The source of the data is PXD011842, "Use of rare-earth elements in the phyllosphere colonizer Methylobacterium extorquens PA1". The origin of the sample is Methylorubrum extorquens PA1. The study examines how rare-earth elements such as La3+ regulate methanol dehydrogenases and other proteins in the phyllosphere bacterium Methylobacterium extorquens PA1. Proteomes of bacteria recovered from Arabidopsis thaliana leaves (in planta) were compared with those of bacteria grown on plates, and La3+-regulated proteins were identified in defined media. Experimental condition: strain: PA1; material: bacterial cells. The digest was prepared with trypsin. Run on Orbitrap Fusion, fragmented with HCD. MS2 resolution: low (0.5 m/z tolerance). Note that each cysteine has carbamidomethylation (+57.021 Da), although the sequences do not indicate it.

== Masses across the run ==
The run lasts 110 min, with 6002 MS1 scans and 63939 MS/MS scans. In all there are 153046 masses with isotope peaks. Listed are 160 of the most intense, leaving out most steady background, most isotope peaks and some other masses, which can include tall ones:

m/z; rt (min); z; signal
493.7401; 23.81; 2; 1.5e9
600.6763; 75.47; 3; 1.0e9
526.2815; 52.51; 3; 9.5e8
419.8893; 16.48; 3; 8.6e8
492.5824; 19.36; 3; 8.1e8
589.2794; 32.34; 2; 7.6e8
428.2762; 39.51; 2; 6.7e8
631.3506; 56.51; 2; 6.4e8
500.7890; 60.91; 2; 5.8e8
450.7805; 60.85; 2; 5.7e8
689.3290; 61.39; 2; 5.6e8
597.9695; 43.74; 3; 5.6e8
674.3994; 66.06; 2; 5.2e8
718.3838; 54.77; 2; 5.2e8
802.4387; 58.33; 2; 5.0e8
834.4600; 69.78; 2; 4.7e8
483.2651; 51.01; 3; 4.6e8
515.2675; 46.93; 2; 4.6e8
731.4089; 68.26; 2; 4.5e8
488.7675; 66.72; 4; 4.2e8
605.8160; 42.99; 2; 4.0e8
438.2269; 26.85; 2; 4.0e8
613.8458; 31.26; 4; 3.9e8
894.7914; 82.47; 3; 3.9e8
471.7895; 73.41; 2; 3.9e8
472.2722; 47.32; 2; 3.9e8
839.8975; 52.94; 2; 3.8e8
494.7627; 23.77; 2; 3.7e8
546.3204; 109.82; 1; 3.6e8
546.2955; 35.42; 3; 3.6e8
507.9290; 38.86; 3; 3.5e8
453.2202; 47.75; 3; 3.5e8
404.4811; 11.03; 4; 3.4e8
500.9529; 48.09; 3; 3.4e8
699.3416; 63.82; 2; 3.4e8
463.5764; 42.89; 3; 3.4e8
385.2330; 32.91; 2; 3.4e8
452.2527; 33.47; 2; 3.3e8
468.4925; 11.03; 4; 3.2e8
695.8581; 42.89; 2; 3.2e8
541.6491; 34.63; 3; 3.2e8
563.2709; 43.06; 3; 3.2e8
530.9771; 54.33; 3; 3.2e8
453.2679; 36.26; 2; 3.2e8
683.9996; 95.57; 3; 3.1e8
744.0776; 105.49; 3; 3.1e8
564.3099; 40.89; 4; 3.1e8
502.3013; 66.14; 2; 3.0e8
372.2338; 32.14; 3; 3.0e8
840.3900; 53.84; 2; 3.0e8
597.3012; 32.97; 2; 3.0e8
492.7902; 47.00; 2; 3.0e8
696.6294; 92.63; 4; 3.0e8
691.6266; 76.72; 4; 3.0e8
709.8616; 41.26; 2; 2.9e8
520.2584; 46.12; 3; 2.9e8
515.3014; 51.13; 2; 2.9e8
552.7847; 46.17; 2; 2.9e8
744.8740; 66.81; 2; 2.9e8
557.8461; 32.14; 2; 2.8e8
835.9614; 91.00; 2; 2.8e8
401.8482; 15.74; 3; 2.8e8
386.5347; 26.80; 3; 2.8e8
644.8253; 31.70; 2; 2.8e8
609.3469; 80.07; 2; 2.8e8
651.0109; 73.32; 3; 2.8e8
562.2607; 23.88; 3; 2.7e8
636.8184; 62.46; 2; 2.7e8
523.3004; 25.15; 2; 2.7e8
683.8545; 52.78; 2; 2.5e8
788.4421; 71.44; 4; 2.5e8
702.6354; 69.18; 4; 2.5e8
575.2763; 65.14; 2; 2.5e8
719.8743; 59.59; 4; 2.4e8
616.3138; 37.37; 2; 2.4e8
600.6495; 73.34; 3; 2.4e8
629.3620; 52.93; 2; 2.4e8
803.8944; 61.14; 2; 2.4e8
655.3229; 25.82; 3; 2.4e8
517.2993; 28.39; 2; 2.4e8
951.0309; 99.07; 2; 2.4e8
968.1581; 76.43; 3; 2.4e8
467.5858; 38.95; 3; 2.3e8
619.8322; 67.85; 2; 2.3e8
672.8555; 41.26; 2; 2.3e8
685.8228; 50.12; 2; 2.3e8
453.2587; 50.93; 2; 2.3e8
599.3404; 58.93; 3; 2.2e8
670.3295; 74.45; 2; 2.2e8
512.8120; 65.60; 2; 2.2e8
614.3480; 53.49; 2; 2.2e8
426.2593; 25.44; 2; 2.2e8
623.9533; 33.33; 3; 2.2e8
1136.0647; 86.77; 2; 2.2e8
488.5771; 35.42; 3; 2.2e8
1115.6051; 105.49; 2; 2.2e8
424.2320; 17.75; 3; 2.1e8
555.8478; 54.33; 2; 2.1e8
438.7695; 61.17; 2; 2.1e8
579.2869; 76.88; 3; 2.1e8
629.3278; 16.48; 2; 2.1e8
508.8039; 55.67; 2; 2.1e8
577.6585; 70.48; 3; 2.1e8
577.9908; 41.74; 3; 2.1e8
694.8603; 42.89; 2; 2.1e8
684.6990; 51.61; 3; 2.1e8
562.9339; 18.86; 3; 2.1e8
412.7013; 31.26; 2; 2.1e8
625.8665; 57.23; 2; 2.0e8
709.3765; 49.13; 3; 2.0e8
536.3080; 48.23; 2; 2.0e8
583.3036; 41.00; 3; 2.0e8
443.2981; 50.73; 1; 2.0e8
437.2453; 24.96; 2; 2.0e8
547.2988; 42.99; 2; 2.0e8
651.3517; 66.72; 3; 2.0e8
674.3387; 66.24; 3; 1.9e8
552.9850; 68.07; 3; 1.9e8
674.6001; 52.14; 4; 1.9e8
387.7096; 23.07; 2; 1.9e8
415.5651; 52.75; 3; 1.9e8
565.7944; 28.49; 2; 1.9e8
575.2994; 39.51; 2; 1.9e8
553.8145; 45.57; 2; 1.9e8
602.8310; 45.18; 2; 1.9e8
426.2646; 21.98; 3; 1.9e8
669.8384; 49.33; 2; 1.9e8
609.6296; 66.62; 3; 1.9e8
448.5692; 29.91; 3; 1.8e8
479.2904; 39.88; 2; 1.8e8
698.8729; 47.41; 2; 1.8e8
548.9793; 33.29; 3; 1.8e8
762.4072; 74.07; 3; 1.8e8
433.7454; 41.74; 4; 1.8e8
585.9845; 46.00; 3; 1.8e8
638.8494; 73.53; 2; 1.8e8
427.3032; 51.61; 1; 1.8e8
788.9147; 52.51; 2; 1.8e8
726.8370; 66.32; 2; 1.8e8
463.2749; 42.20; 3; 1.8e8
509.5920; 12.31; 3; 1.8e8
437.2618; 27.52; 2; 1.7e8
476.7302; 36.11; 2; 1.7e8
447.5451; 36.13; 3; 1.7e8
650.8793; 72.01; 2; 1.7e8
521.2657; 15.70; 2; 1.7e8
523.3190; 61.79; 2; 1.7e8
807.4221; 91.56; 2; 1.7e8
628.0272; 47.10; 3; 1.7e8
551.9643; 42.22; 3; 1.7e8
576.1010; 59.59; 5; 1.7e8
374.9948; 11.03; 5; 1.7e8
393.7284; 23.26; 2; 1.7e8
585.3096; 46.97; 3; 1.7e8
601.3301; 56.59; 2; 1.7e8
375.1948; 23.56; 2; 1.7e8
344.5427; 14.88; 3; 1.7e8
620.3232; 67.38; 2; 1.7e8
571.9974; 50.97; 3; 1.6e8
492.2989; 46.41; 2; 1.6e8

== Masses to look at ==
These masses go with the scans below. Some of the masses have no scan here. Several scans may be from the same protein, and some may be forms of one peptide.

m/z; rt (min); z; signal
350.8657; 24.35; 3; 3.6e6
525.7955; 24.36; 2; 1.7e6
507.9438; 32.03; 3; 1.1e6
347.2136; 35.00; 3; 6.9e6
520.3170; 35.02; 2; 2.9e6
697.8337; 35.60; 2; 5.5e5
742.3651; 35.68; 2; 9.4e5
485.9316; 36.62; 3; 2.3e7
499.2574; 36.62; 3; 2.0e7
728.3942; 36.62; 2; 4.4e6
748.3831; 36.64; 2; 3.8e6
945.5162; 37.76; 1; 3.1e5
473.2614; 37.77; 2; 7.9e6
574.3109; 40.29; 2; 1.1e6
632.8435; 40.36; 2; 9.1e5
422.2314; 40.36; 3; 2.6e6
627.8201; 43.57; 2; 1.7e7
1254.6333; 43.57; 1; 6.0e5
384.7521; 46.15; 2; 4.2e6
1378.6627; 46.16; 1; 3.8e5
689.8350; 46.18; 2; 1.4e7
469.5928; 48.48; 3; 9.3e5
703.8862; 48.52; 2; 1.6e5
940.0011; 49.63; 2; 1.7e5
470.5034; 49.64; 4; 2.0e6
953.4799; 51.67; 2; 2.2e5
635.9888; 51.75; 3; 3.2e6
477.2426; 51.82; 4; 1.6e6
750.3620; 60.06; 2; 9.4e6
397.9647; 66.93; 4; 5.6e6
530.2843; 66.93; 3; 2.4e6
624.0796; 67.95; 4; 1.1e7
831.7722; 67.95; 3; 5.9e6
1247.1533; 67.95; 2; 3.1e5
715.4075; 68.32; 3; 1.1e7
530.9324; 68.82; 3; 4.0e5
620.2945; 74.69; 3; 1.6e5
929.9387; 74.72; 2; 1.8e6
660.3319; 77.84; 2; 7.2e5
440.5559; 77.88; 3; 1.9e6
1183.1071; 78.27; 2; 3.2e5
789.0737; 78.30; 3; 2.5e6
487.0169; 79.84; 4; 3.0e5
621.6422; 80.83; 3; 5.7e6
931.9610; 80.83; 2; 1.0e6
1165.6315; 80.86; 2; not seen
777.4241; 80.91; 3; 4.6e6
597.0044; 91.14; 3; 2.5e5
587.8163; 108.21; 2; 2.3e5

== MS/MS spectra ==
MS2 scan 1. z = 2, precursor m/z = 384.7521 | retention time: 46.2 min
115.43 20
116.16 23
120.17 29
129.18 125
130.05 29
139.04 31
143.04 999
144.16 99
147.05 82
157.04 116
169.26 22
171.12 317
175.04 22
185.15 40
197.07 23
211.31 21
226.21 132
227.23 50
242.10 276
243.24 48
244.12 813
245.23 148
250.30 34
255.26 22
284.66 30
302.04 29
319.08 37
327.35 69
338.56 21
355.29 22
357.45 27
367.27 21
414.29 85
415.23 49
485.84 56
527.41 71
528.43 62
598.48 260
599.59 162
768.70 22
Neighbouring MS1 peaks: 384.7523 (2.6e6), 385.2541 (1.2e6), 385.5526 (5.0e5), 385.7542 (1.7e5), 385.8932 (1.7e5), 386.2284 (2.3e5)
Possible peptides:
1. AVALGLPK - 0.99
Protein: 4-hydroxy-3-methylbut-2-en-1-yl diphosphate synthase (flavodoxin) (ispG, A0A2N9AUL0, Methylorubrum extorquens)
Marked peaks:
ion	m/z
y_1-H2O	129.18
a_2	143.04
y_1	147.05
b_2	171.12
y_2-H2O	226.21
b_3	242.10
y_2	244.12
b_4	355.29
y_4	414.29
y_5	527.41
y_6	598.48

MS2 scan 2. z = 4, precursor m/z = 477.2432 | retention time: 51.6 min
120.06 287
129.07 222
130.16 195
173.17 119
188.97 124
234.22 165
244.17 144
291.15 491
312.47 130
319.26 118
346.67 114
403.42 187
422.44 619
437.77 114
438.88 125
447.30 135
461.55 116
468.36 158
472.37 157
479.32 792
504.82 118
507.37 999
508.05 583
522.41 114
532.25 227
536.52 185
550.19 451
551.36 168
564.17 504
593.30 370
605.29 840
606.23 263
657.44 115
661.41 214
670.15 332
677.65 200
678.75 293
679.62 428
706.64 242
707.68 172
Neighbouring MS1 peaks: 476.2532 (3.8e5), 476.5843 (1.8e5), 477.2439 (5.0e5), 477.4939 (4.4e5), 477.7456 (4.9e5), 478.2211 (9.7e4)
Possible peptides:
1. RSDYAIHLGLTEAGMGSK - 0.99
Protein: 4-hydroxy-3-methylbut-2-en-1-yl diphosphate synthase (flavodoxin) (ispG, A0A2N9AUL0, Methylorubrum extorquens)
Marked peaks:
ion	m/z
a_1 or y_1-H2O	129.07
y_2	234.22
b_2	244.17
y_3	291.15
y_4 or b_7(2+)	422.44
y_9(2+)	447.30
y_5	479.32
b_9(2+)	507.37
b_4	522.41
y_11(2+) or y_6-H2O	532.25
y_6	550.19
y_6+i	551.36
b_10(2+)	564.17
b_5	593.30
y_13(2+)	657.44
y_7-H2O	661.41
b_12-H2O(2+)	670.15

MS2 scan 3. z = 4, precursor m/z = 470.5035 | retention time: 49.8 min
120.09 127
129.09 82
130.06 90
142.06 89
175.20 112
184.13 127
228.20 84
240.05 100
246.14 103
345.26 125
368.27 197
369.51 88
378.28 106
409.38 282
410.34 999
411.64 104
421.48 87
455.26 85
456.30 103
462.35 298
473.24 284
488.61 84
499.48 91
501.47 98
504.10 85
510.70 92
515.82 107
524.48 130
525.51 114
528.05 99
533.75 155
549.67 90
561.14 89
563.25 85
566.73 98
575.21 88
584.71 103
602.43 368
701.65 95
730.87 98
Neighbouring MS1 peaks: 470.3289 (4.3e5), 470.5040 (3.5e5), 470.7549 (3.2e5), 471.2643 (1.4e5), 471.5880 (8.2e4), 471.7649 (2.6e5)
Possible peptides:
1. EKKDTQFSTIVEQAVR - 0.99
Protein: 4-hydroxy-3-methylbut-2-en-1-yl diphosphate synthase (flavodoxin) (ispG, A0A2N9AUL0, Methylorubrum extorquens)
Marked peaks:
ion	m/z
imm F	120.09
y_1	175.20
y_3	345.26
b_3-H2O	368.27
y_4-NH3	456.30
y_4	473.24
b_4	501.47
b_9(2+)	533.75
y_5 or b_5	602.43
y_6	701.65

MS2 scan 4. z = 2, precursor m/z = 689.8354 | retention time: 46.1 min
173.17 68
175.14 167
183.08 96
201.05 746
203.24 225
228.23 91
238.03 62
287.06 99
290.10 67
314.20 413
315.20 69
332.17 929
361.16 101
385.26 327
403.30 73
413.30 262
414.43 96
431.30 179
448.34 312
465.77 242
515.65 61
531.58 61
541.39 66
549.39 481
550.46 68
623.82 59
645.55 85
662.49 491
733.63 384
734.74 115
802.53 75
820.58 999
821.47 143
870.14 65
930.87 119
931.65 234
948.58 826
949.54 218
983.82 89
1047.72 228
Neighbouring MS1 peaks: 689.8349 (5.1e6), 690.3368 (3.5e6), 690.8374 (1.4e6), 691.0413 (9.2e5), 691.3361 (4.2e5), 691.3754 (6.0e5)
Possible peptides:
1. EAMVQSALTSADR - 0.99
Protein: 4-hydroxy-3-methylbut-2-en-1-yl diphosphate synthase (flavodoxin) (ispG, A0A2N9AUL0, Methylorubrum extorquens)
Marked peaks:
ion	m/z
a_2	173.17
y_1	175.14
b_2-H2O	183.08
b_2	201.05
y_2	290.10
b_3-H2O	314.20
b_3	332.17
y_3	361.16
a_4	403.30
b_4-H2O	413.30
b_4-H2O+i	414.43
b_4	431.30
y_4	448.34
b_5-H2O	541.39
y_5	549.39
y_5+i	550.46
y_6-NH3	645.55
y_6	662.49
y_7	733.63
y_7+i	734.74
y_8	820.58
y_8+i	821.47
b_9	931.65
y_9	948.58
y_9+i	949.54
y_10	1047.72

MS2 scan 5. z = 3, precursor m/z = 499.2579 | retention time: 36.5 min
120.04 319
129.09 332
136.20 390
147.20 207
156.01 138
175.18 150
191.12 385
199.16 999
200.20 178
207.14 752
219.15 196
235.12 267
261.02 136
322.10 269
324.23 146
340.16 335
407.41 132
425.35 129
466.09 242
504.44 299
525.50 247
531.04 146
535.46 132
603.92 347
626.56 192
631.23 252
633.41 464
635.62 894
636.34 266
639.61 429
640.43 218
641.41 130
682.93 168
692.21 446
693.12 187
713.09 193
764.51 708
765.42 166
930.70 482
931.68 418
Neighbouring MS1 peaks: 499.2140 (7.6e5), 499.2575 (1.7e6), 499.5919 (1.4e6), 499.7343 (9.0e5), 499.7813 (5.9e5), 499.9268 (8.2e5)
Possible peptides:
1. LLSDHPACAEALAK - 0.90
Protein: 4-hydroxy-3-methylbut-2-en-1-yl diphosphate synthase (flavodoxin) (ispG, A0A2N9AUL0, Methylorubrum extorquens)
Marked peaks:
ion	m/z
y_1-H2O	129.09
y_1	147.20
a_2	199.16
y_9(2+)	466.09
y_10-H2O(2+)	525.50
y_12(2+)	635.62
b_12(2+)	639.61
y_13-H2O(2+)	682.93
y_13(2+)	692.21
y_9	930.70

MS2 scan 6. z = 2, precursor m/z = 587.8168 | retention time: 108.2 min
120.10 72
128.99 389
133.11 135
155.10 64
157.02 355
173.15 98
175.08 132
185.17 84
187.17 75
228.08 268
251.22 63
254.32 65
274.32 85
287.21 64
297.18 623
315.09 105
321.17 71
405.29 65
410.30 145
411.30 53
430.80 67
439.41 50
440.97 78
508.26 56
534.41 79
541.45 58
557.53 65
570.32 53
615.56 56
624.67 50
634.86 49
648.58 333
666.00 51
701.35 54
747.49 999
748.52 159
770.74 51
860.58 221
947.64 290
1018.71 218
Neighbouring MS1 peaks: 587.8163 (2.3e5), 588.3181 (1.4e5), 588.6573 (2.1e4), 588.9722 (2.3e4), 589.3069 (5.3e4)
Possible peptides:
1. (carb)-IASIVNEMVR - 0.85
Protein: Hopanoid biosynthesis associated radical SAM protein HpnJ (hpnJ, A0A1S1P5S0, Methylorubrum extorquens)
Marked peaks:
ion	m/z
a_1	128.99
b_1	157.02
y_1	175.08
b_2	228.08
y_2	274.32
a_3	287.21
b_3-H2O	297.18
b_3	315.09
y_3	405.29
b_4-H2O	410.30
b_4-H2O+i	411.30
y_7(2+)	430.80
y_4	534.41
y_5	648.58
y_6	747.49
y_6+i	748.52
b_7	770.74
y_7	860.58
y_8	947.64
y_9	1018.71

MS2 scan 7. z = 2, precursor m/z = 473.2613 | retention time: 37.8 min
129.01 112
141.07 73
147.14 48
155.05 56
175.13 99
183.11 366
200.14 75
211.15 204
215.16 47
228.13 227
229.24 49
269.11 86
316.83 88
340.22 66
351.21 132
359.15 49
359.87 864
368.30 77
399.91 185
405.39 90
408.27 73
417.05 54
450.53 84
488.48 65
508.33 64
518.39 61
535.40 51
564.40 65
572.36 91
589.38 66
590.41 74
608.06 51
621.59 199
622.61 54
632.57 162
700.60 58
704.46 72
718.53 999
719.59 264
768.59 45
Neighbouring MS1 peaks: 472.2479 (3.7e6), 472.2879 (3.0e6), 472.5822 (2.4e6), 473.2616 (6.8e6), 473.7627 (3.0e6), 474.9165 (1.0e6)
Possible peptides:
1. INPGNVGFK - 0.99
Protein: 4-hydroxy-3-methylbut-2-en-1-yl diphosphate synthase (flavodoxin) (ispG, A0A2N9AUL0, Methylorubrum extorquens)
Marked peaks:
ion	m/z
y_1	147.14
a_2	200.14
b_2-NH3	211.15
b_2	228.13
y_3	351.21
y_7(2+)	359.87
y_8(2+)	417.05
y_4	450.53
y_5	564.40
y_6	621.59
y_6+i	622.61
y_7	718.53
y_7+i	719.59

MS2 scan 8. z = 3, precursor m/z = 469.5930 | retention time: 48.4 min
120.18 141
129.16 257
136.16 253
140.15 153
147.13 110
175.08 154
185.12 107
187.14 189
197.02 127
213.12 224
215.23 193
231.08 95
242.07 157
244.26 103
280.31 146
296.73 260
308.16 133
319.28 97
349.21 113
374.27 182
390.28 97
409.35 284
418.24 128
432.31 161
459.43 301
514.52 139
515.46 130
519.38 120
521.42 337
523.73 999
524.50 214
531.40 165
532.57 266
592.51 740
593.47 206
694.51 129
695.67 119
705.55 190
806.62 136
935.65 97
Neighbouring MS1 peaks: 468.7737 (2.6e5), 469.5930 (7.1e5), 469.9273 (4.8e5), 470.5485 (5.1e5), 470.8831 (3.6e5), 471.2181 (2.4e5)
Possible peptides:
1. ETIQETIAFAKR - 0.99
Protein: Hopanoid biosynthesis associated radical SAM protein HpnJ (hpnJ, A0A1S1P5S0, Methylorubrum extorquens)
Marked peaks:
ion	m/z
imm F	120.18
y_1	175.08
b_2-H2O	213.12
b_2	231.08
y_5(2+)	296.73
y_3	374.27
y_8-H2O(2+)	459.43
y_4	521.42
y_9-H2O(2+) or y_9-NH3(2+)	523.73
y_9(2+)	532.57
y_5	592.51
y_5+i	593.47
y_6	705.55
y_7	806.62
y_8	935.65

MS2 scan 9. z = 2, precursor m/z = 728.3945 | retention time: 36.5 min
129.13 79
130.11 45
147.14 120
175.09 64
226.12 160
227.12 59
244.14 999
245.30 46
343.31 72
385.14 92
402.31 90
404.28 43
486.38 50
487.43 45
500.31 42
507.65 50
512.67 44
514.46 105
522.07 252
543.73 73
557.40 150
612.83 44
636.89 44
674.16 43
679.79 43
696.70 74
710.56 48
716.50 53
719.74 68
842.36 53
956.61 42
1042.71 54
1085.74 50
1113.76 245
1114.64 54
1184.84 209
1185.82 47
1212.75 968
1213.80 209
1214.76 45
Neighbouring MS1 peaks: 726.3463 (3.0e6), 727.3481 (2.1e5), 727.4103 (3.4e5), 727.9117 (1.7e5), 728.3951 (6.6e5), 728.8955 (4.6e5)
Possible peptides:
1. ITVDRDEAAAAVPK - 0.90
Protein: 4-hydroxy-3-methylbut-2-en-1-yl diphosphate synthase (flavodoxin) (ispG, A0A2N9AUL0, Methylorubrum extorquens)
Marked peaks:
ion	m/z
y_1-H2O	129.13
y_1	147.14
y_2-H2O	226.12
y_2	244.14
y_3	343.31
y_10(2+)	514.46
b_10(2+)	522.07
a_5 or b_11(2+)	557.40
b_10	1042.71
a_11	1085.74
b_11	1113.76
b_11+i	1114.64
a_12	1184.84
b_12	1212.75
b_12+i	1213.80

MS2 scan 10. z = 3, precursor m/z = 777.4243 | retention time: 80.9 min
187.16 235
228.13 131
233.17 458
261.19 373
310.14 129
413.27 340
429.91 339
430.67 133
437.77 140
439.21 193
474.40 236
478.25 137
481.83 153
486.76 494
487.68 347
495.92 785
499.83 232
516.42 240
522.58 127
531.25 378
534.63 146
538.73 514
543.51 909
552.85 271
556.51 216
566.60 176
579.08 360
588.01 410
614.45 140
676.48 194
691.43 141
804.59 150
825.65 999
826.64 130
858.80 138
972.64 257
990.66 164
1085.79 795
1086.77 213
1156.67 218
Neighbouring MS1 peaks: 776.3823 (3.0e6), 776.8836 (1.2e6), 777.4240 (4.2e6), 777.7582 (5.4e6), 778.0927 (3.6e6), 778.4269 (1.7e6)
Possible peptides:
1. INPHTIQVSLAAPYPGTFLYK - 0.90
Protein: Hopanoid biosynthesis associated radical SAM protein HpnJ (hpnJ, A0A1S1P5S0, Methylorubrum extorquens)
Marked peaks:
ion	m/z
b_2	228.13
y_2	310.14
y_7(2+)	413.27
b_9(2+)	495.92
y_9(2+) or b_10-H2O(2+)	543.51
y_10(2+)	579.08
b_11(2+)	588.01
y_11(2+) or b_12-H2O(2+)	614.45
b_6	676.48
b_7	804.59
y_7	825.65
y_7+i	826.64
b_9-H2O	972.64
b_9	990.66
y_9	1085.79
y_9+i	1086.77
y_10	1156.67

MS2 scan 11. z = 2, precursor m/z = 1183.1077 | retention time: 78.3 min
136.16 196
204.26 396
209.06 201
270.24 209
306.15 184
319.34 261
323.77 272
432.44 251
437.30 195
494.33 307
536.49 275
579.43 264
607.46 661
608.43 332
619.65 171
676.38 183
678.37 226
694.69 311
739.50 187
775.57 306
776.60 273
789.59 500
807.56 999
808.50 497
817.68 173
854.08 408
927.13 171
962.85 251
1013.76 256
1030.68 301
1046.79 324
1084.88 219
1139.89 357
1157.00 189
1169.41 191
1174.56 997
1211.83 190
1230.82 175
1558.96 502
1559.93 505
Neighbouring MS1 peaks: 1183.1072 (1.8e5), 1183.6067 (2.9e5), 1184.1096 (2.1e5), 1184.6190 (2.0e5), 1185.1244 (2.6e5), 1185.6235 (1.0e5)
Possible peptides:
1. HADIGISLPGTGESPSAPVFIDGK - 0.99
Protein: 4-hydroxy-3-methylbut-2-en-1-yl diphosphate synthase (flavodoxin) (ispG, A0A2N9AUL0, Methylorubrum extorquens)
Marked peaks:
ion	m/z
y_2	204.26
b_2	209.06
b_3-H2O	306.15
y_3	319.34
y_4	432.44
b_4	437.30
b_5	494.33
y_5	579.43
b_6	607.46
b_6+i	608.43
b_7-H2O	676.38
y_6	678.37
y_7	775.57
b_8-H2O	789.59
b_8	807.56
b_8+i	808.50
y_10	1030.68
prec-H2O(2+)	1174.56
b_13-H2O	1230.82
y_16	1558.96
y_16+i	1559.93

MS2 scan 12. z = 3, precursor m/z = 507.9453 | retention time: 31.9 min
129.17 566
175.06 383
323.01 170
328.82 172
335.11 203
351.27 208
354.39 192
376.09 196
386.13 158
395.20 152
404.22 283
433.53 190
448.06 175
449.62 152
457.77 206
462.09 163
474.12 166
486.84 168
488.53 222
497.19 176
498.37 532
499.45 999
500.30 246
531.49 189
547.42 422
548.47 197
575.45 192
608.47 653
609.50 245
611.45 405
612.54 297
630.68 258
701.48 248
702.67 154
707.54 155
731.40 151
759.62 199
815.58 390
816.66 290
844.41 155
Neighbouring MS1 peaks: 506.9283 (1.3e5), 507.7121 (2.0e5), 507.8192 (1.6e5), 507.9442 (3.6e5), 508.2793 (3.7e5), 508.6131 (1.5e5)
Possible peptides:
1. YRINPGNVGFKEK - 0.99
Protein: 4-hydroxy-3-methylbut-2-en-1-yl diphosphate synthase (flavodoxin) (ispG, A0A2N9AUL0, Methylorubrum extorquens)
Marked peaks:
ion	m/z
y_1-H2O	129.17
b_5(2+)	323.01
b_6(2+)	351.27
y_6(2+)	354.39
y_3	404.22
b_8(2+)	457.77
y_9(2+)	488.53
b_4	547.42
b_4+i	548.47
y_5	608.47
y_5+i	609.50
b_6	701.48
y_6	707.54
b_7	815.58

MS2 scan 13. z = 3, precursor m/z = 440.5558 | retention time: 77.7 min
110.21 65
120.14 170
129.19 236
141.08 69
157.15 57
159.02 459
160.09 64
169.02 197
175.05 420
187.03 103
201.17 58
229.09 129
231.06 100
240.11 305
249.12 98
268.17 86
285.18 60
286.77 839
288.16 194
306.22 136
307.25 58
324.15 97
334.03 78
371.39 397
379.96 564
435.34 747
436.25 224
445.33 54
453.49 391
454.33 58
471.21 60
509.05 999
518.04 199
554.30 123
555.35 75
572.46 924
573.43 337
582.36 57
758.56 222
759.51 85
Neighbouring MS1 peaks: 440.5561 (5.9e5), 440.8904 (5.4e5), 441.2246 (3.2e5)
Possible peptides:
1. EGVEFWHFLR - 0.99
Protein: Hopanoid biosynthesis associated radical SAM protein HpnJ (hpnJ, A0A1S1P5S0, Methylorubrum extorquens)
Marked peaks:
ion	m/z
imm H	110.21
imm F	120.14
y_1-H2O	157.15
imm W	159.02
b_2-H2O	169.02
y_1	175.05
b_2	187.03
b_3-H2O	268.17
y_4(2+)	286.77
y_2	288.16
y_5(2+)	379.96
y_3	435.34
y_3+i	436.25
y_6(2+)	453.49
y_7(2+)	518.04
y_4-H2O	554.30
y_4	572.46
y_5	758.56
y_5+i	759.51

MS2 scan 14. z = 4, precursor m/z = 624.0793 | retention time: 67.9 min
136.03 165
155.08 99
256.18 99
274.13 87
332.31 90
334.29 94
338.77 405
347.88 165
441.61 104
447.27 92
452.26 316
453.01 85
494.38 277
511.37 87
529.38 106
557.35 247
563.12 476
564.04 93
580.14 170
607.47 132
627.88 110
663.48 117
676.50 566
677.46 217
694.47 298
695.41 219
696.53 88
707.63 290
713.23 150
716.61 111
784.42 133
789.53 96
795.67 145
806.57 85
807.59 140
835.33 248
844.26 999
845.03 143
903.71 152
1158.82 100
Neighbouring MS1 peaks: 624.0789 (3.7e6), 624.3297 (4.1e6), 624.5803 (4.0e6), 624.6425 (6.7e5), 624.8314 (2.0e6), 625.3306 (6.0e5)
Against scan 11, the neutral mass is about 128.09 Da heavier. Recurring here: that scan's b_5, b_6 and b_8. Moved by the same mass: that scan's y_2 to 332.31 (y_3 here), y_3 to 447.27 (y_4 here), y_5 to 707.63 (y_6 here), y_6 to 806.57 (y_7 here), y_7 to 903.71 (y_8 here).
Possible peptides:
1. HADIGISLPGTGESPSAPVFIDGKK - 0.99
Protein: 4-hydroxy-3-methylbut-2-en-1-yl diphosphate synthase (flavodoxin) (ispG, A0A2N9AUL0, Methylorubrum extorquens)
Marked peaks:
ion	m/z
y_3	332.31
b_7-H2O(2+)	338.77
b_7(2+)	347.88
y_4	447.27
b_5	494.38
y_17(3+)	563.12
y_11(2+)	580.14
b_6	607.47
b_7-H2O	676.50
b_7-H2O+i	677.46
b_7	694.47
y_6	707.63
y_14(2+)	716.61
b_8-H2O or y_7-NH3	789.53
y_16(2+)	795.67
y_7	806.57
b_8	807.59
y_17(2+)	844.26
y_8	903.71
y_11	1158.82

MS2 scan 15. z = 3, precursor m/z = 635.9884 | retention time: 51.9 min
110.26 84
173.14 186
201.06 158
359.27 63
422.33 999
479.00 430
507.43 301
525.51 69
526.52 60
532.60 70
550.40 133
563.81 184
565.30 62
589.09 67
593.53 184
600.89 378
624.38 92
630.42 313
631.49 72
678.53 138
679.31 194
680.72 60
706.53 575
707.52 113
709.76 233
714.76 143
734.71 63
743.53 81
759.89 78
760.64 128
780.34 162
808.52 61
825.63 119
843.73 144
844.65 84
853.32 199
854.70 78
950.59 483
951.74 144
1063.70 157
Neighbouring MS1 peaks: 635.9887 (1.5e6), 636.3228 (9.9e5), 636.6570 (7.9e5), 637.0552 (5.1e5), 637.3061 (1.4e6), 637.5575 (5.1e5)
Same neutral mass as scan 2, in a different charge state and at about the same time. Shared peaks include scan 2's b_5, b_9(2+), b_10(2+) and y_6.
Possible peptides:
1. RSDYAIHLGLTEAGMGSK - 0.99
Protein: 4-hydroxy-3-methylbut-2-en-1-yl diphosphate synthase (flavodoxin) (ispG, A0A2N9AUL0, Methylorubrum extorquens)
Marked peaks:
ion	m/z
imm H	110.26
b_3	359.27
y_4	422.33
b_8(2+)	479.00
b_9(2+)	507.43
y_11(2+)	532.60
y_6	550.40
b_10(2+)	563.81
a_5	565.30
b_5	593.53
y_12(2+)	600.89
prec-H2O(3+)	630.42
a_6	678.53
y_7 or b_12(2+)	679.31
b_6	706.53
b_6+i	707.52
b_13(2+)	714.76
y_8	780.34
b_15(2+)	808.52
b_7-H2O	825.63
b_7	843.73
b_7+i	844.65
y_10	950.59
y_10+i	951.74
y_11	1063.70

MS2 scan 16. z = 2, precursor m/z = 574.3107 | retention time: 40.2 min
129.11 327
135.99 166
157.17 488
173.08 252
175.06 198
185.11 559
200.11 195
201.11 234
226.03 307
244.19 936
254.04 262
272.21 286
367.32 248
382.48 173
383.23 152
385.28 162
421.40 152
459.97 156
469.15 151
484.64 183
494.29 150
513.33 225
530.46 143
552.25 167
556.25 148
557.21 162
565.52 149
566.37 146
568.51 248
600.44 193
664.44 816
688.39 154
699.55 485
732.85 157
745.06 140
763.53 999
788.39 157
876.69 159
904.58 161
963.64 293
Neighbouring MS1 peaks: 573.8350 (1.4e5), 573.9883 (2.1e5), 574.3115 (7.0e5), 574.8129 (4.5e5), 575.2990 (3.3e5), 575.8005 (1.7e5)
Possible peptides:
1. IASIVNEM(ox)VR - 0.99
Protein: Hopanoid biosynthesis associated radical SAM protein HpnJ (hpnJ, A0A1S1P5S0, Methylorubrum extorquens)
Marked peaks:
ion	m/z
a_2	157.17
y_1	175.06
b_2	185.11
a_3	244.19
b_3-H2O	254.04
b_3	272.21
b_4-H2O	367.32
y_6(2+)	382.48
b_4	385.28
y_3	421.40
prec-H2O(2+)	565.52
y_5	664.44
y_6	763.53
y_7	876.69
y_8	963.64

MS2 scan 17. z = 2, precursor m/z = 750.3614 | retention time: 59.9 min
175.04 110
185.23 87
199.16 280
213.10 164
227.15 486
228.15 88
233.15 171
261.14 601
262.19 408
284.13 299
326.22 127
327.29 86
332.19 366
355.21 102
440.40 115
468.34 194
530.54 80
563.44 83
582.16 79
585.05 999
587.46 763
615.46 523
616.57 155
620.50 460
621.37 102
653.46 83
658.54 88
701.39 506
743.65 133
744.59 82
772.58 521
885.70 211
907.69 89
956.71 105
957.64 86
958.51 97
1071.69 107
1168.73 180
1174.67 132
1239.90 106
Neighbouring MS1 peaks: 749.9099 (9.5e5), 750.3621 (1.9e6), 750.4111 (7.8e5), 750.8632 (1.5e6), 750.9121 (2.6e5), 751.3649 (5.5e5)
Possible peptides:
1. MEAPDALANPIDSR - 0.99
Protein: 4-hydroxy-3-methylbut-2-en-1-yl diphosphate synthase (flavodoxin) (ispG, A0A2N9AUL0, Methylorubrum extorquens)
Marked peaks:
ion	m/z
y_1	175.04
a_2	233.15
b_2	261.14
b_3	332.19
y_11(2+)	585.05
y_5	587.46
b_6	615.46
b_6+i	616.57
y_12(2+)	620.50
y_6	701.39
y_7	772.58
y_8	885.70
y_9	956.71
y_10	1071.69
y_11	1168.73
y_12	1239.90

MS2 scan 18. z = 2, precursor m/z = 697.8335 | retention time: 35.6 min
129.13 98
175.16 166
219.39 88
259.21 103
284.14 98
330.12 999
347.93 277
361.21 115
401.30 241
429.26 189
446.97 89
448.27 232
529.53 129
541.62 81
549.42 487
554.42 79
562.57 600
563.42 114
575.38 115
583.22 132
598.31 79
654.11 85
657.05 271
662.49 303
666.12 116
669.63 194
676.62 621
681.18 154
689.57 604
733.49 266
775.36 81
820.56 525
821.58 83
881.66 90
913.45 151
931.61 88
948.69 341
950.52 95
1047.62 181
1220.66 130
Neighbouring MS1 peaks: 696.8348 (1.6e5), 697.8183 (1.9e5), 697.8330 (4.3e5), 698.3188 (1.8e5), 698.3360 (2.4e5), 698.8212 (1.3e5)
Against scan 4, the neutral mass is about 16.00 Da heavier. Shared peaks include scan 4's y_3, y_4, y_5, y_6, y_7, y_8, y_9 and y_10.
Possible peptides:
1. EAM(ox)VQSALTSADR - 0.99
Protein: 4-hydroxy-3-methylbut-2-en-1-yl diphosphate synthase (flavodoxin) (ispG, A0A2N9AUL0, Methylorubrum extorquens)
Marked peaks:
ion	m/z
y_1	175.16
b_3-H2O	330.12
y_3	361.21
b_4-H2O	429.26
y_4	448.27
y_5	549.42
b_5	575.38
y_6	662.49
y_7	733.49
y_8	820.56
y_8+i	821.58
y_9-NH3	931.61
y_9	948.69
y_10	1047.62
b_12	1220.66

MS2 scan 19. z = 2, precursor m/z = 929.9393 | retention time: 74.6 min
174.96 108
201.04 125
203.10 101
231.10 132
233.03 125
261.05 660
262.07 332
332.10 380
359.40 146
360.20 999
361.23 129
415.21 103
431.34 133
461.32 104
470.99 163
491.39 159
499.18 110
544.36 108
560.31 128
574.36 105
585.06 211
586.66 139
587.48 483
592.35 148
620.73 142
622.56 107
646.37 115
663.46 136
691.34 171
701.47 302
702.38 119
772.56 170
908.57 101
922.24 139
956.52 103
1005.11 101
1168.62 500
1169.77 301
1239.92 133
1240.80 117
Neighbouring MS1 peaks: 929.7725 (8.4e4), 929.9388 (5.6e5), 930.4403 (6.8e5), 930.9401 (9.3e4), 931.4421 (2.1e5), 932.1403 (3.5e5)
Compared with scan 17, the neutral mass is about 359.16 Da heavier. Shared peaks include that scan's b_2, y_5, y_6, y_7, y_11, y_11(2+) and y_12. Moved by the same mass: scan 17's b_3 to 691.34 (b_6 here).
Possible peptides:
1. MEVMEAPDALANPIDSR - 0.99
Protein: 4-hydroxy-3-methylbut-2-en-1-yl diphosphate synthase (flavodoxin) (ispG, A0A2N9AUL0, Methylorubrum extorquens)
Marked peaks:
ion	m/z
a_2	233.03
b_2	261.05
a_3	332.10
y_3-H2O	359.40
b_3	360.20
b_3+i	361.23
b_4	491.39
y_11(2+)	585.06
y_5	587.48
a_5	592.35
a_6	663.46
b_6	691.34
y_6	701.47
y_6+i	702.38
y_7	772.56
y_9 or b_9-H2O	956.52
y_11	1168.62
y_11+i	1169.77
y_12	1239.92
y_12+i	1240.80

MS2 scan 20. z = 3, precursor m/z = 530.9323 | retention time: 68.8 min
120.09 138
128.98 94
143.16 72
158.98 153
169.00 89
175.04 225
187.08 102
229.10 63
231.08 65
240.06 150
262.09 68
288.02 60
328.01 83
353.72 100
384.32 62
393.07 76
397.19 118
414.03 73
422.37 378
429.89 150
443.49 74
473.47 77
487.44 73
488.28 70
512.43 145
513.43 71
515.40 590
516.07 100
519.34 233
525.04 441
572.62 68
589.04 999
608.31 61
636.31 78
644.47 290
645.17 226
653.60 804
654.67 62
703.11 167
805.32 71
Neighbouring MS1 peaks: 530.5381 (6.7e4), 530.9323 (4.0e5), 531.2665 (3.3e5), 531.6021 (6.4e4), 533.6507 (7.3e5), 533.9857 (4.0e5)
Relative to scan 13, the neutral mass is about 271.13 Da heavier. Recurring here: that scan's b_2 and y_1. Shifted by that mass, divided by the ion's charge: scan 13's y_4(2+) to 422.37 (y_6(2+) here), y_5(2+) to 515.40 (y_7(2+) here), y_6(2+) to 589.04 (y_8(2+) here), y_7(2+) to 653.60 (y_9(2+) here).
Possible peptides:
1. EGVEFWHFLRDR - 0.99
Protein: Hopanoid biosynthesis associated radical SAM protein HpnJ (hpnJ, A0A1S1P5S0, Methylorubrum extorquens)
Marked peaks:
ion	m/z
imm F	120.09
b_2-H2O	169.00
y_1	175.04
b_2	187.08
y_5(2+)	353.72
y_8(3+)	393.07
b_4-H2O	397.19
y_6(2+)	422.37
b_7(2+)	443.49
y_7(2+)	515.40
prec-H2O(3+)	525.04
y_8(2+)	589.04
y_9-H2O(2+)	644.47
y_9(2+)	653.60
y_10(2+)	703.11

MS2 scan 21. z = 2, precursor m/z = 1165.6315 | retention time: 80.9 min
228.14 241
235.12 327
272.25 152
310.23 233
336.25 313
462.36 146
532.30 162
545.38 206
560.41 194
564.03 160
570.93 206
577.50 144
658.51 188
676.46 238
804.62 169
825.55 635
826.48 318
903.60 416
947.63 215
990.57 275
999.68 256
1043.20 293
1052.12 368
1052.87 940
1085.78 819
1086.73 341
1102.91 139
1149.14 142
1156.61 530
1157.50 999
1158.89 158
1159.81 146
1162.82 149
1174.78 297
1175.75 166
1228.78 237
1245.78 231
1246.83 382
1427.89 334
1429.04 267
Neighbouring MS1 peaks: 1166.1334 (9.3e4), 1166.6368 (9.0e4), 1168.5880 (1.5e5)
The same neutral mass as scan 10, at another charge and at about the same time. The peaks in common include scan 10's b_2, b_6, b_7, b_9, y_2, y_7 and y_9.
Possible peptides:
1. INPHTIQVSLAAPYPGTFLYK - 0.99
Protein: Hopanoid biosynthesis associated radical SAM protein HpnJ (hpnJ, A0A1S1P5S0, Methylorubrum extorquens)
Marked peaks:
ion	m/z
b_2	228.14
y_2	310.23
b_4	462.36
b_5-H2O	545.38
b_6-H2O	658.51
b_6	676.46
b_7	804.62
y_7	825.55
y_7+i	826.48
b_8	903.60
b_9	990.57
y_19-H2O(2+)	1043.20
y_19(2+)	1052.12
y_9	1085.78
y_9+i	1086.73
b_11	1174.78
b_11+i	1175.75
b_12-NH3	1228.78
b_12	1245.78
y_13	1427.89
y_13+i	1429.04

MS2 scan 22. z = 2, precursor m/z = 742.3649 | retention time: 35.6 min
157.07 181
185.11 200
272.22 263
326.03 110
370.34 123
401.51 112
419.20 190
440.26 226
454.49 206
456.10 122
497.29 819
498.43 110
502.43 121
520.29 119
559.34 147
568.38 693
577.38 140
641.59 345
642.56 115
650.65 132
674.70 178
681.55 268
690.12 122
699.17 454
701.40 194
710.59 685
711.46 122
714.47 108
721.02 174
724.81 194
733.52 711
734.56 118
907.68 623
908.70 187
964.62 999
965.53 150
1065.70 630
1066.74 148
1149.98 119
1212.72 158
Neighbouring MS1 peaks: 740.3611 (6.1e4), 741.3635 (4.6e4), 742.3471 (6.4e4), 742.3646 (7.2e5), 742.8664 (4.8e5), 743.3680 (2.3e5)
Possible peptides:
1. SPSM(ox)TGPEIAGPAPR - 0.99
Protein: 4-hydroxy-3-methylbut-2-en-1-yl diphosphate synthase (flavodoxin) (ispG, A0A2N9AUL0, Methylorubrum extorquens)
Marked peaks:
ion	m/z
a_2 or y_1-H2O	157.07
b_2	185.11
b_3 or y_2	272.22
b_4	419.20
y_4	440.26
y_9(2+)	454.49
y_5	497.29
y_5+i	498.43
b_5-H2O	502.43
b_5	520.29
b_6-H2O	559.34
y_6	568.38
b_6	577.38
y_13-H2O(2+)	641.59
y_13(2+)	650.65
y_7	681.55
y_14-H2O(2+)	690.12
y_14(2+)	699.17
prec-H2O(2+)	733.52
y_9	907.68
y_9+i	908.70
y_10	964.62
y_10+i	965.53
y_11	1065.70
y_11+i	1066.74
y_12 or b_13	1212.72

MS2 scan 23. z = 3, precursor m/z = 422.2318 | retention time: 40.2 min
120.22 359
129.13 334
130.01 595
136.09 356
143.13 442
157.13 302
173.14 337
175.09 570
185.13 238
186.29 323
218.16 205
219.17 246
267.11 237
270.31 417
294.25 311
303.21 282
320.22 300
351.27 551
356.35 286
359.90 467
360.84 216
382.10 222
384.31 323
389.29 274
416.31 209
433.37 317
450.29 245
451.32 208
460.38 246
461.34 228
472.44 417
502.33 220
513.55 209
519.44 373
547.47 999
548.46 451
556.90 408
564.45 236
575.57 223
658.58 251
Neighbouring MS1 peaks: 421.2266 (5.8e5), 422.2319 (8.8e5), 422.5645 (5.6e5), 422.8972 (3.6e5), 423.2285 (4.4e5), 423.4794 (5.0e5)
Relative to scan 12, this peptide measures about 257.14 Da lighter. The peaks in common include that scan's b_4. Shifted by that mass, divided by the ion's charge: scan 12's y_5 to 351.27 (y_3 here), y_6 to 450.29 (y_4 here), y_9(2+) to 359.90 (y_7(2+) here).
Possible peptides:
1. YRINPGNVGFK - 0.98
Protein: 4-hydroxy-3-methylbut-2-en-1-yl diphosphate synthase (flavodoxin) (ispG, A0A2N9AUL0, Methylorubrum extorquens)
Marked peaks:
ion	m/z
imm F	120.22
y_1-H2O	129.13
imm Y	136.09
y_2	294.25
b_2-NH3	303.21
b_2	320.22
y_3	351.27
y_7(2+)	359.90
b_3	433.37
y_4	450.29
b_4	547.47
b_4+i	548.46
y_5	564.45

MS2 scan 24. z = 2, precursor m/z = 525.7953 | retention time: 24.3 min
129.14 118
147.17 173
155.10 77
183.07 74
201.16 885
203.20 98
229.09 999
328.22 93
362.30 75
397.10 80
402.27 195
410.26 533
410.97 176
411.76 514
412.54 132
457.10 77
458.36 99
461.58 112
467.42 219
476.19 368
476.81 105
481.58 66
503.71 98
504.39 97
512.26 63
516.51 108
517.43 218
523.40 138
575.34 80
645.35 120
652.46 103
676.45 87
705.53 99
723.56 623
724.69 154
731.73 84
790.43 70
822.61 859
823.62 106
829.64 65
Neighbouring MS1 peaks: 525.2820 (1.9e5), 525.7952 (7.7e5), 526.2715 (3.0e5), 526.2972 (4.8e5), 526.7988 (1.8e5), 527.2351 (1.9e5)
Possible peptides:
1. VEVAEKFTK - 0.99
Protein: Hopanoid biosynthesis associated radical SAM protein HpnJ (hpnJ, A0A1S1P5S0, Methylorubrum extorquens)
Marked peaks:
ion	m/z
y_1-H2O	129.14
y_1	147.17
a_2	201.16
b_2	229.09
b_3	328.22
y_6(2+)	362.30
b_7(2+)	402.27
y_7(2+)	411.76
y_8(2+)	476.19
y_4	523.40
y_5	652.46
y_6-H2O	705.53
y_6	723.56
y_6+i	724.69
y_7	822.61
y_7+i	823.62

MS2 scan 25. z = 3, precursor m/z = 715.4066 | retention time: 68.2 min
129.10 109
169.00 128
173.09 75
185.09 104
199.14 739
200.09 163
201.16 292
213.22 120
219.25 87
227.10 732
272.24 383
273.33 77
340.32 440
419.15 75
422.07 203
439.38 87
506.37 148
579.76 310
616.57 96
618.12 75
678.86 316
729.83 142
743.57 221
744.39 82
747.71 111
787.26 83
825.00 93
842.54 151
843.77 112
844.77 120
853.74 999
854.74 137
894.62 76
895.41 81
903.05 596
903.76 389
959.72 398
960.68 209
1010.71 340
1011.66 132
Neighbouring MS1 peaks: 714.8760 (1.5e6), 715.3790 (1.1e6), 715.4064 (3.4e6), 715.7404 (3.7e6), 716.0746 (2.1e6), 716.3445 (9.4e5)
Possible peptides:
1. LLLVGYESGNQQILNNIKK - 0.99
Protein: Hopanoid biosynthesis associated radical SAM protein HpnJ (hpnJ, A0A1S1P5S0, Methylorubrum extorquens)
Marked peaks:
ion	m/z
y_1-H2O	129.10
a_2	199.14
b_2	227.10
b_3	340.32
y_7(2+)	422.07
b_4	439.38
y_5	616.57
y_12(2+)	678.86
y_13(2+)	743.57
y_14(2+)	825.00
y_7	842.54
y_15(2+)	853.74
y_16(2+)	903.05
y_17(2+)	959.72

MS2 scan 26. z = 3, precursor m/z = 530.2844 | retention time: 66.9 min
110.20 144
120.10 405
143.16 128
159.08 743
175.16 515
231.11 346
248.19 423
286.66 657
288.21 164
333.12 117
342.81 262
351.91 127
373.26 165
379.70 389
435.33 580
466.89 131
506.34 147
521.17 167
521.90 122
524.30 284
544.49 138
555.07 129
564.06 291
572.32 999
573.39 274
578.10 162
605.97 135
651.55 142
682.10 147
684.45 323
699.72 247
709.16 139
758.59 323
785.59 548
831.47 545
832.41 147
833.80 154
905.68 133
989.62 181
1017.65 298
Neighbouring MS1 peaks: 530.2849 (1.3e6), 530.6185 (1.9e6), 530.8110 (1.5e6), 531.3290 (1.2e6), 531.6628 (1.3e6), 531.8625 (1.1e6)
Relative to scan 13, the neutral mass is about 269.19 Da heavier. Recurring here: scan 13's y_1, y_2, y_3, y_4, y_4(2+), y_5 and y_5(2+).
Possible peptides:
1. LREGVEFWHFLR - 0.99
Protein: Hopanoid biosynthesis associated radical SAM protein HpnJ (hpnJ, A0A1S1P5S0, Methylorubrum extorquens)
Marked peaks:
ion	m/z
imm H	110.20
imm F	120.10
imm W	159.08
y_1	175.16
y_4(2+)	286.66
y_2	288.21
b_6(2+)	342.81
y_5(2+)	379.70
y_3	435.33
prec-H2O(3+)	524.30
y_4	572.32
y_4+i	573.39
b_9(2+)	578.10
b_10(2+) or y_10-H2O(2+)	651.55
b_6	684.45
y_5	758.59
b_7	831.47
b_7+i	832.41
b_8	1017.65

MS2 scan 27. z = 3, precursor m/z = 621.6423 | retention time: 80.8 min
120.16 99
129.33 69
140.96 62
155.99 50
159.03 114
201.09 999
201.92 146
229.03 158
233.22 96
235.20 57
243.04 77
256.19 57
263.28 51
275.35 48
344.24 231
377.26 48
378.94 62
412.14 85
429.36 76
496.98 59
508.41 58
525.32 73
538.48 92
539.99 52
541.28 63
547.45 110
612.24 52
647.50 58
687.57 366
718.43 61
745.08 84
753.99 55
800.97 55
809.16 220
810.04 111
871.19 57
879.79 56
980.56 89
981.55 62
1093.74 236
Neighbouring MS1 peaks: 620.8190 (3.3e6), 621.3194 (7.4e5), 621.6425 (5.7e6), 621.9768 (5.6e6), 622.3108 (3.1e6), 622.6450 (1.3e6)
Possible peptides:
1. DIQNWISTSMPEWKK - 0.90
Protein: 4-hydroxy-3-methylbut-2-en-1-yl diphosphate synthase (flavodoxin) (ispG, A0A2N9AUL0, Methylorubrum extorquens)
Marked peaks:
ion	m/z
imm W	159.03
a_2	201.09
b_2	229.03
y_2	275.35
y_5(2+)	344.24
b_7(2+)	429.36
y_9-H2O(2+)	538.48
y_9(2+)	547.45
y_5	687.57
y_12-H2O(2+)	745.08
y_12(2+)	753.99
y_13-H2O(2+)	809.16
y_9	1093.74

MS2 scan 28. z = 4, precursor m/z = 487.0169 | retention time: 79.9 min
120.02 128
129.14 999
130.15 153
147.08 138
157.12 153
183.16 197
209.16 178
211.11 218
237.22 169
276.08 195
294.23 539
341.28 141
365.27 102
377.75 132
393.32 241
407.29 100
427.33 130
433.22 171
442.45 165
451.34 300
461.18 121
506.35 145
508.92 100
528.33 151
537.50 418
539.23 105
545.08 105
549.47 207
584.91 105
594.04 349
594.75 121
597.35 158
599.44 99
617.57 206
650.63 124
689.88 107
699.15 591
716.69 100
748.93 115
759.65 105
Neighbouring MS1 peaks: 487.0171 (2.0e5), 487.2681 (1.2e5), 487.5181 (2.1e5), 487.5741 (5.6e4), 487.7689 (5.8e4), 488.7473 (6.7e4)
Possible peptides:
1. (carb)-IGVHVPLIGDFHYIGHK - 0.70
Protein: 4-hydroxy-3-methylbut-2-en-1-yl diphosphate synthase (flavodoxin) (ispG, A0A2N9AUL0, Methylorubrum extorquens), if the peptide is right
Marked peaks:
ion	m/z
imm F	120.02
a_1 or y_1-H2O	129.14
y_1	147.08
b_1	157.12
y_3	341.28
y_6(2+)	377.75
y_7(2+)	451.34
y_8(2+)	508.92
y_9(2+)	537.50
b_5	549.47
y_10(2+)	594.04
y_16(3+)	597.35
y_5-H2O	599.44
y_5	617.57
y_11(2+)	650.63
y_12(2+)	699.15
b_7	759.65

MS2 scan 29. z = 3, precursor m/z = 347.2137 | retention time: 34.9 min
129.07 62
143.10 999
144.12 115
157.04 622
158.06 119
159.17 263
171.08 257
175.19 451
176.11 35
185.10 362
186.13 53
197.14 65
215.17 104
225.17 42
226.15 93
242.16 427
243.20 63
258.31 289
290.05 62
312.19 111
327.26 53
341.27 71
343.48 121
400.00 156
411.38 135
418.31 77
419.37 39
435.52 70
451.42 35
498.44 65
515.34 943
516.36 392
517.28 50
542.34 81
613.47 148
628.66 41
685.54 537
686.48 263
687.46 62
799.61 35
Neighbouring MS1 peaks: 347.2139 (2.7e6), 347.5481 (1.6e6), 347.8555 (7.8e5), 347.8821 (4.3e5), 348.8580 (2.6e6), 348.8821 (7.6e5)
Compared with scan 1, this peptide measures about 271.13 Da heavier. Recurring here: that scan's b_2 and b_3. Moved by the same mass: scan 1's y_1 to 418.31 (y_3 here), y_2 to 515.34 (y_4 here), y_4 to 685.54 (y_6 here).
Possible peptides:
1. AVALGLPKDR - 0.99
Protein: 4-hydroxy-3-methylbut-2-en-1-yl diphosphate synthase (flavodoxin) (ispG, A0A2N9AUL0, Methylorubrum extorquens)
Marked peaks:
ion	m/z
a_2	143.10
b_2	171.08
y_1	175.19
b_3	242.16
y_4(2+)	258.31
y_2	290.05
b_7(2+)	312.19
a_4	327.26
prec-H2O(3+)	341.27
y_6(2+)	343.48
y_7(2+)	400.00
y_3	418.31
y_8(2+)	435.52
y_4	515.34
y_4+i	516.36
y_6	685.54
y_6+i	686.48

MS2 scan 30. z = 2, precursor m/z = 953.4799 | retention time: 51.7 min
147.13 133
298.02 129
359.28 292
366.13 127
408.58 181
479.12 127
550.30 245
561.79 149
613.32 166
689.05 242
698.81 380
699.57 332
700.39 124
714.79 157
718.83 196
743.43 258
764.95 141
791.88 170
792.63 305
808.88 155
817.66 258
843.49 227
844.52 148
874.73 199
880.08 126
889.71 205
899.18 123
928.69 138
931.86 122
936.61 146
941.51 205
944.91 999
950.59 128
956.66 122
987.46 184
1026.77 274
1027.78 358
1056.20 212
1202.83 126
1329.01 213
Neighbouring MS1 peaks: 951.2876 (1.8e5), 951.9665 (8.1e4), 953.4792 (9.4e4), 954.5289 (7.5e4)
The same neutral mass as scan 15, in a different charge state and at about the same time. Recurring here: that scan's b_3, b_7, y_6 and y_10.
Possible peptides:
1. RSDYAIHLGLTEAGMGSK - 0.90
Protein: 4-hydroxy-3-methylbut-2-en-1-yl diphosphate synthase (flavodoxin) (ispG, A0A2N9AUL0, Methylorubrum extorquens)
Marked peaks:
ion	m/z
y_1	147.13
b_3	359.28
y_5	479.12
y_6	550.30
b_7	843.49
b_7+i	844.52
a_8	928.69
prec-H2O(2+)	944.91
y_10	950.59
b_8	956.66

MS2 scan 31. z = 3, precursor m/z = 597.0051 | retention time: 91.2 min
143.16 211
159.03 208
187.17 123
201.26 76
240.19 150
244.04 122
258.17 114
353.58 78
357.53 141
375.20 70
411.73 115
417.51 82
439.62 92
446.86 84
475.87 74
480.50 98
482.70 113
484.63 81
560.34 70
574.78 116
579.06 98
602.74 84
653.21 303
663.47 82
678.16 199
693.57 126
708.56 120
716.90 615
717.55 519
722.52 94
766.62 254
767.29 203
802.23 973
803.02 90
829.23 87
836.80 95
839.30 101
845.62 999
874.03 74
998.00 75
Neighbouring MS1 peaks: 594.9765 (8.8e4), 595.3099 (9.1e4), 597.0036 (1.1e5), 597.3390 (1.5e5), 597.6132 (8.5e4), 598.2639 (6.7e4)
Possible peptides:
1. VSAVQDLIAVYREVAR - 0.99
Protein: 4-hydroxy-3-methylbut-2-en-1-yl diphosphate synthase (flavodoxin) (ispG, A0A2N9AUL0, Methylorubrum extorquens)
Marked peaks:
ion	m/z
a_2	159.03
b_2	187.17
b_3-H2O	240.19
b_3	258.17
y_7(2+)	446.86
y_8(2+)	482.70
y_11(2+)	653.21
y_12(2+)	716.90
y_13(2+)	766.62
y_14(2+)	802.23
y_15(2+)	845.62

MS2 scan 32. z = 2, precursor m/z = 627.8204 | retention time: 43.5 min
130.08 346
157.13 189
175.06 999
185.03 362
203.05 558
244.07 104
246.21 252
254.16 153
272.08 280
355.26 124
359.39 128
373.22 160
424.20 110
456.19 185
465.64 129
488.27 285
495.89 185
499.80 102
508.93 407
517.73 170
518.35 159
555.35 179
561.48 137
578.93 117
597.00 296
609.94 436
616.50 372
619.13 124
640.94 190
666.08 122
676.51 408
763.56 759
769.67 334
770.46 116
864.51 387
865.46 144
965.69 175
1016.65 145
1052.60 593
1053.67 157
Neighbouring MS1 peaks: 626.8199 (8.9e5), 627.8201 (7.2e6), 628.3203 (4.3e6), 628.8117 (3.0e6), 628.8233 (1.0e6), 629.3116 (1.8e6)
Possible peptides:
1. TTSTTFQELAR - 0.99
Protein: 4-hydroxy-3-methylbut-2-en-1-yl diphosphate synthase (flavodoxin) (ispG, A0A2N9AUL0, Methylorubrum extorquens)
Marked peaks:
ion	m/z
y_1-H2O	157.13
y_1 or a_2	175.06
b_2-H2O	185.03
b_2	203.05
y_2	246.21
b_3-H2O	272.08
y_3	359.39
b_4-H2O	373.22
y_4	488.27
y_5	616.50
prec-H2O(2+)	619.13
y_6	763.56
y_7	864.51
y_7+i	865.46
y_8	965.69
y_9	1052.60
y_9+i	1053.67

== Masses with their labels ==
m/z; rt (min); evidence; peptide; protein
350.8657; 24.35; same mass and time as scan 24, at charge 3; VEVAEKFTK; hpnJ
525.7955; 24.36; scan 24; VEVAEKFTK; hpnJ
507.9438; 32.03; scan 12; YRINPGNVGFKEK; ispG
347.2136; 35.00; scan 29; AVALGLPKDR; ispG
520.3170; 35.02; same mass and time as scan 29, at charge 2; AVALGLPKDR; ispG
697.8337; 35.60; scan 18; EAM(ox)VQSALTSADR; ispG
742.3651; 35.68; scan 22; SPSM(ox)TGPEIAGPAPR; ispG
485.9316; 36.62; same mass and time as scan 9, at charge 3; ITVDRDEAAAAVPK; ispG
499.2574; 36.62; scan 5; LLSDHPACAEALAK; ispG
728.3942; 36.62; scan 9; ITVDRDEAAAAVPK; ispG
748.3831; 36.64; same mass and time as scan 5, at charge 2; LLSDHPACAEALAK; ispG
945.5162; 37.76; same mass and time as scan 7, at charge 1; INPGNVGFK; ispG
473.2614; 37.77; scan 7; INPGNVGFK; ispG
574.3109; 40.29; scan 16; IASIVNEM(ox)VR; hpnJ
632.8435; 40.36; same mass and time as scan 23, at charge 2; YRINPGNVGFK; ispG
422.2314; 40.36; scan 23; YRINPGNVGFK; ispG
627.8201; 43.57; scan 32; TTSTTFQELAR; ispG
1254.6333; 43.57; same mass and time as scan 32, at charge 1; TTSTTFQELAR; ispG
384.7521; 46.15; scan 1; AVALGLPK; ispG
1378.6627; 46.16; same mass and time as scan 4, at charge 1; EAMVQSALTSADR; ispG
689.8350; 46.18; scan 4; EAMVQSALTSADR; ispG
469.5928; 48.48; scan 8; ETIQETIAFAKR; hpnJ
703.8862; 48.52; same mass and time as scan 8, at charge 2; ETIQETIAFAKR; hpnJ
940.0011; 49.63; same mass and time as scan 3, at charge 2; EKKDTQFSTIVEQAVR; ispG
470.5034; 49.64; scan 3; EKKDTQFSTIVEQAVR; ispG
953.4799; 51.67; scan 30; RSDYAIHLGLTEAGMGSK; ispG
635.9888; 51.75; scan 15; RSDYAIHLGLTEAGMGSK; ispG
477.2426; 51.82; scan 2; RSDYAIHLGLTEAGMGSK; ispG
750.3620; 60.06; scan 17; MEAPDALANPIDSR; ispG
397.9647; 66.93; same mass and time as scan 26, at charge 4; LREGVEFWHFLR; hpnJ
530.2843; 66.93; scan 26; LREGVEFWHFLR; hpnJ
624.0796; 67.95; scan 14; HADIGISLPGTGESPSAPVFIDGKK; ispG
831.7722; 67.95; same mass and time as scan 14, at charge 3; HADIGISLPGTGESPSAPVFIDGKK; ispG
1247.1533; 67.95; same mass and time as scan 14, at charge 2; HADIGISLPGTGESPSAPVFIDGKK; ispG
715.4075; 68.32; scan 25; LLLVGYESGNQQILNNIKK; hpnJ
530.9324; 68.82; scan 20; EGVEFWHFLRDR; hpnJ
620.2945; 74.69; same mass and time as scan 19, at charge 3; MEVMEAPDALANPIDSR; ispG
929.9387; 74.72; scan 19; MEVMEAPDALANPIDSR; ispG
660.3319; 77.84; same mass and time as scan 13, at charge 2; EGVEFWHFLR; hpnJ
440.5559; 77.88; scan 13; EGVEFWHFLR; hpnJ
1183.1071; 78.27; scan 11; HADIGISLPGTGESPSAPVFIDGK; ispG
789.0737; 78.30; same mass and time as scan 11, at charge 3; HADIGISLPGTGESPSAPVFIDGK; ispG
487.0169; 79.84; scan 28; (carb)-IGVHVPLIGDFHYIGHK (uncertain); ispG, if the peptide is right
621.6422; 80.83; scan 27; DIQNWISTSMPEWKK; ispG
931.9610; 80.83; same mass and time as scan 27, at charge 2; DIQNWISTSMPEWKK; ispG
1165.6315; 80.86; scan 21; INPHTIQVSLAAPYPGTFLYK; hpnJ
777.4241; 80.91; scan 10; INPHTIQVSLAAPYPGTFLYK; hpnJ
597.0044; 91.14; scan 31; VSAVQDLIAVYREVAR; ispG
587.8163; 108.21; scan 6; (carb)-IASIVNEMVR; hpnJ

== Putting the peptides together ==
- Scans 1, 2, 3, 4, 5, 7, 9, 11, 12, 14, 15, 17, 18, 19, 22, 23, 27, 29, 30, 31 and 32: 18 peptides of 4-hydroxy-3-methylbut-2-en-1-yl diphosphate synthase (flavodoxin) (ispG, A0A2N9AUL0, Methylorubrum extorquens). These scans cover residues 1-32, 88-101, 126-166, 207-229, 236-269, 334-359 and 384-408 of its 442 residues. Scan 28 may belong here too.
- Scans 6, 8, 10, 13, 16, 20, 21, 24, 25 and 26: 8 peptides of Hopanoid biosynthesis associated radical SAM protein HpnJ (hpnJ, A0A1S1P5S0, Methylorubrum extorquens). These scans cover residues 300-318, 322-330, 353-385, 439-448 and 457-470 of its 474 residues.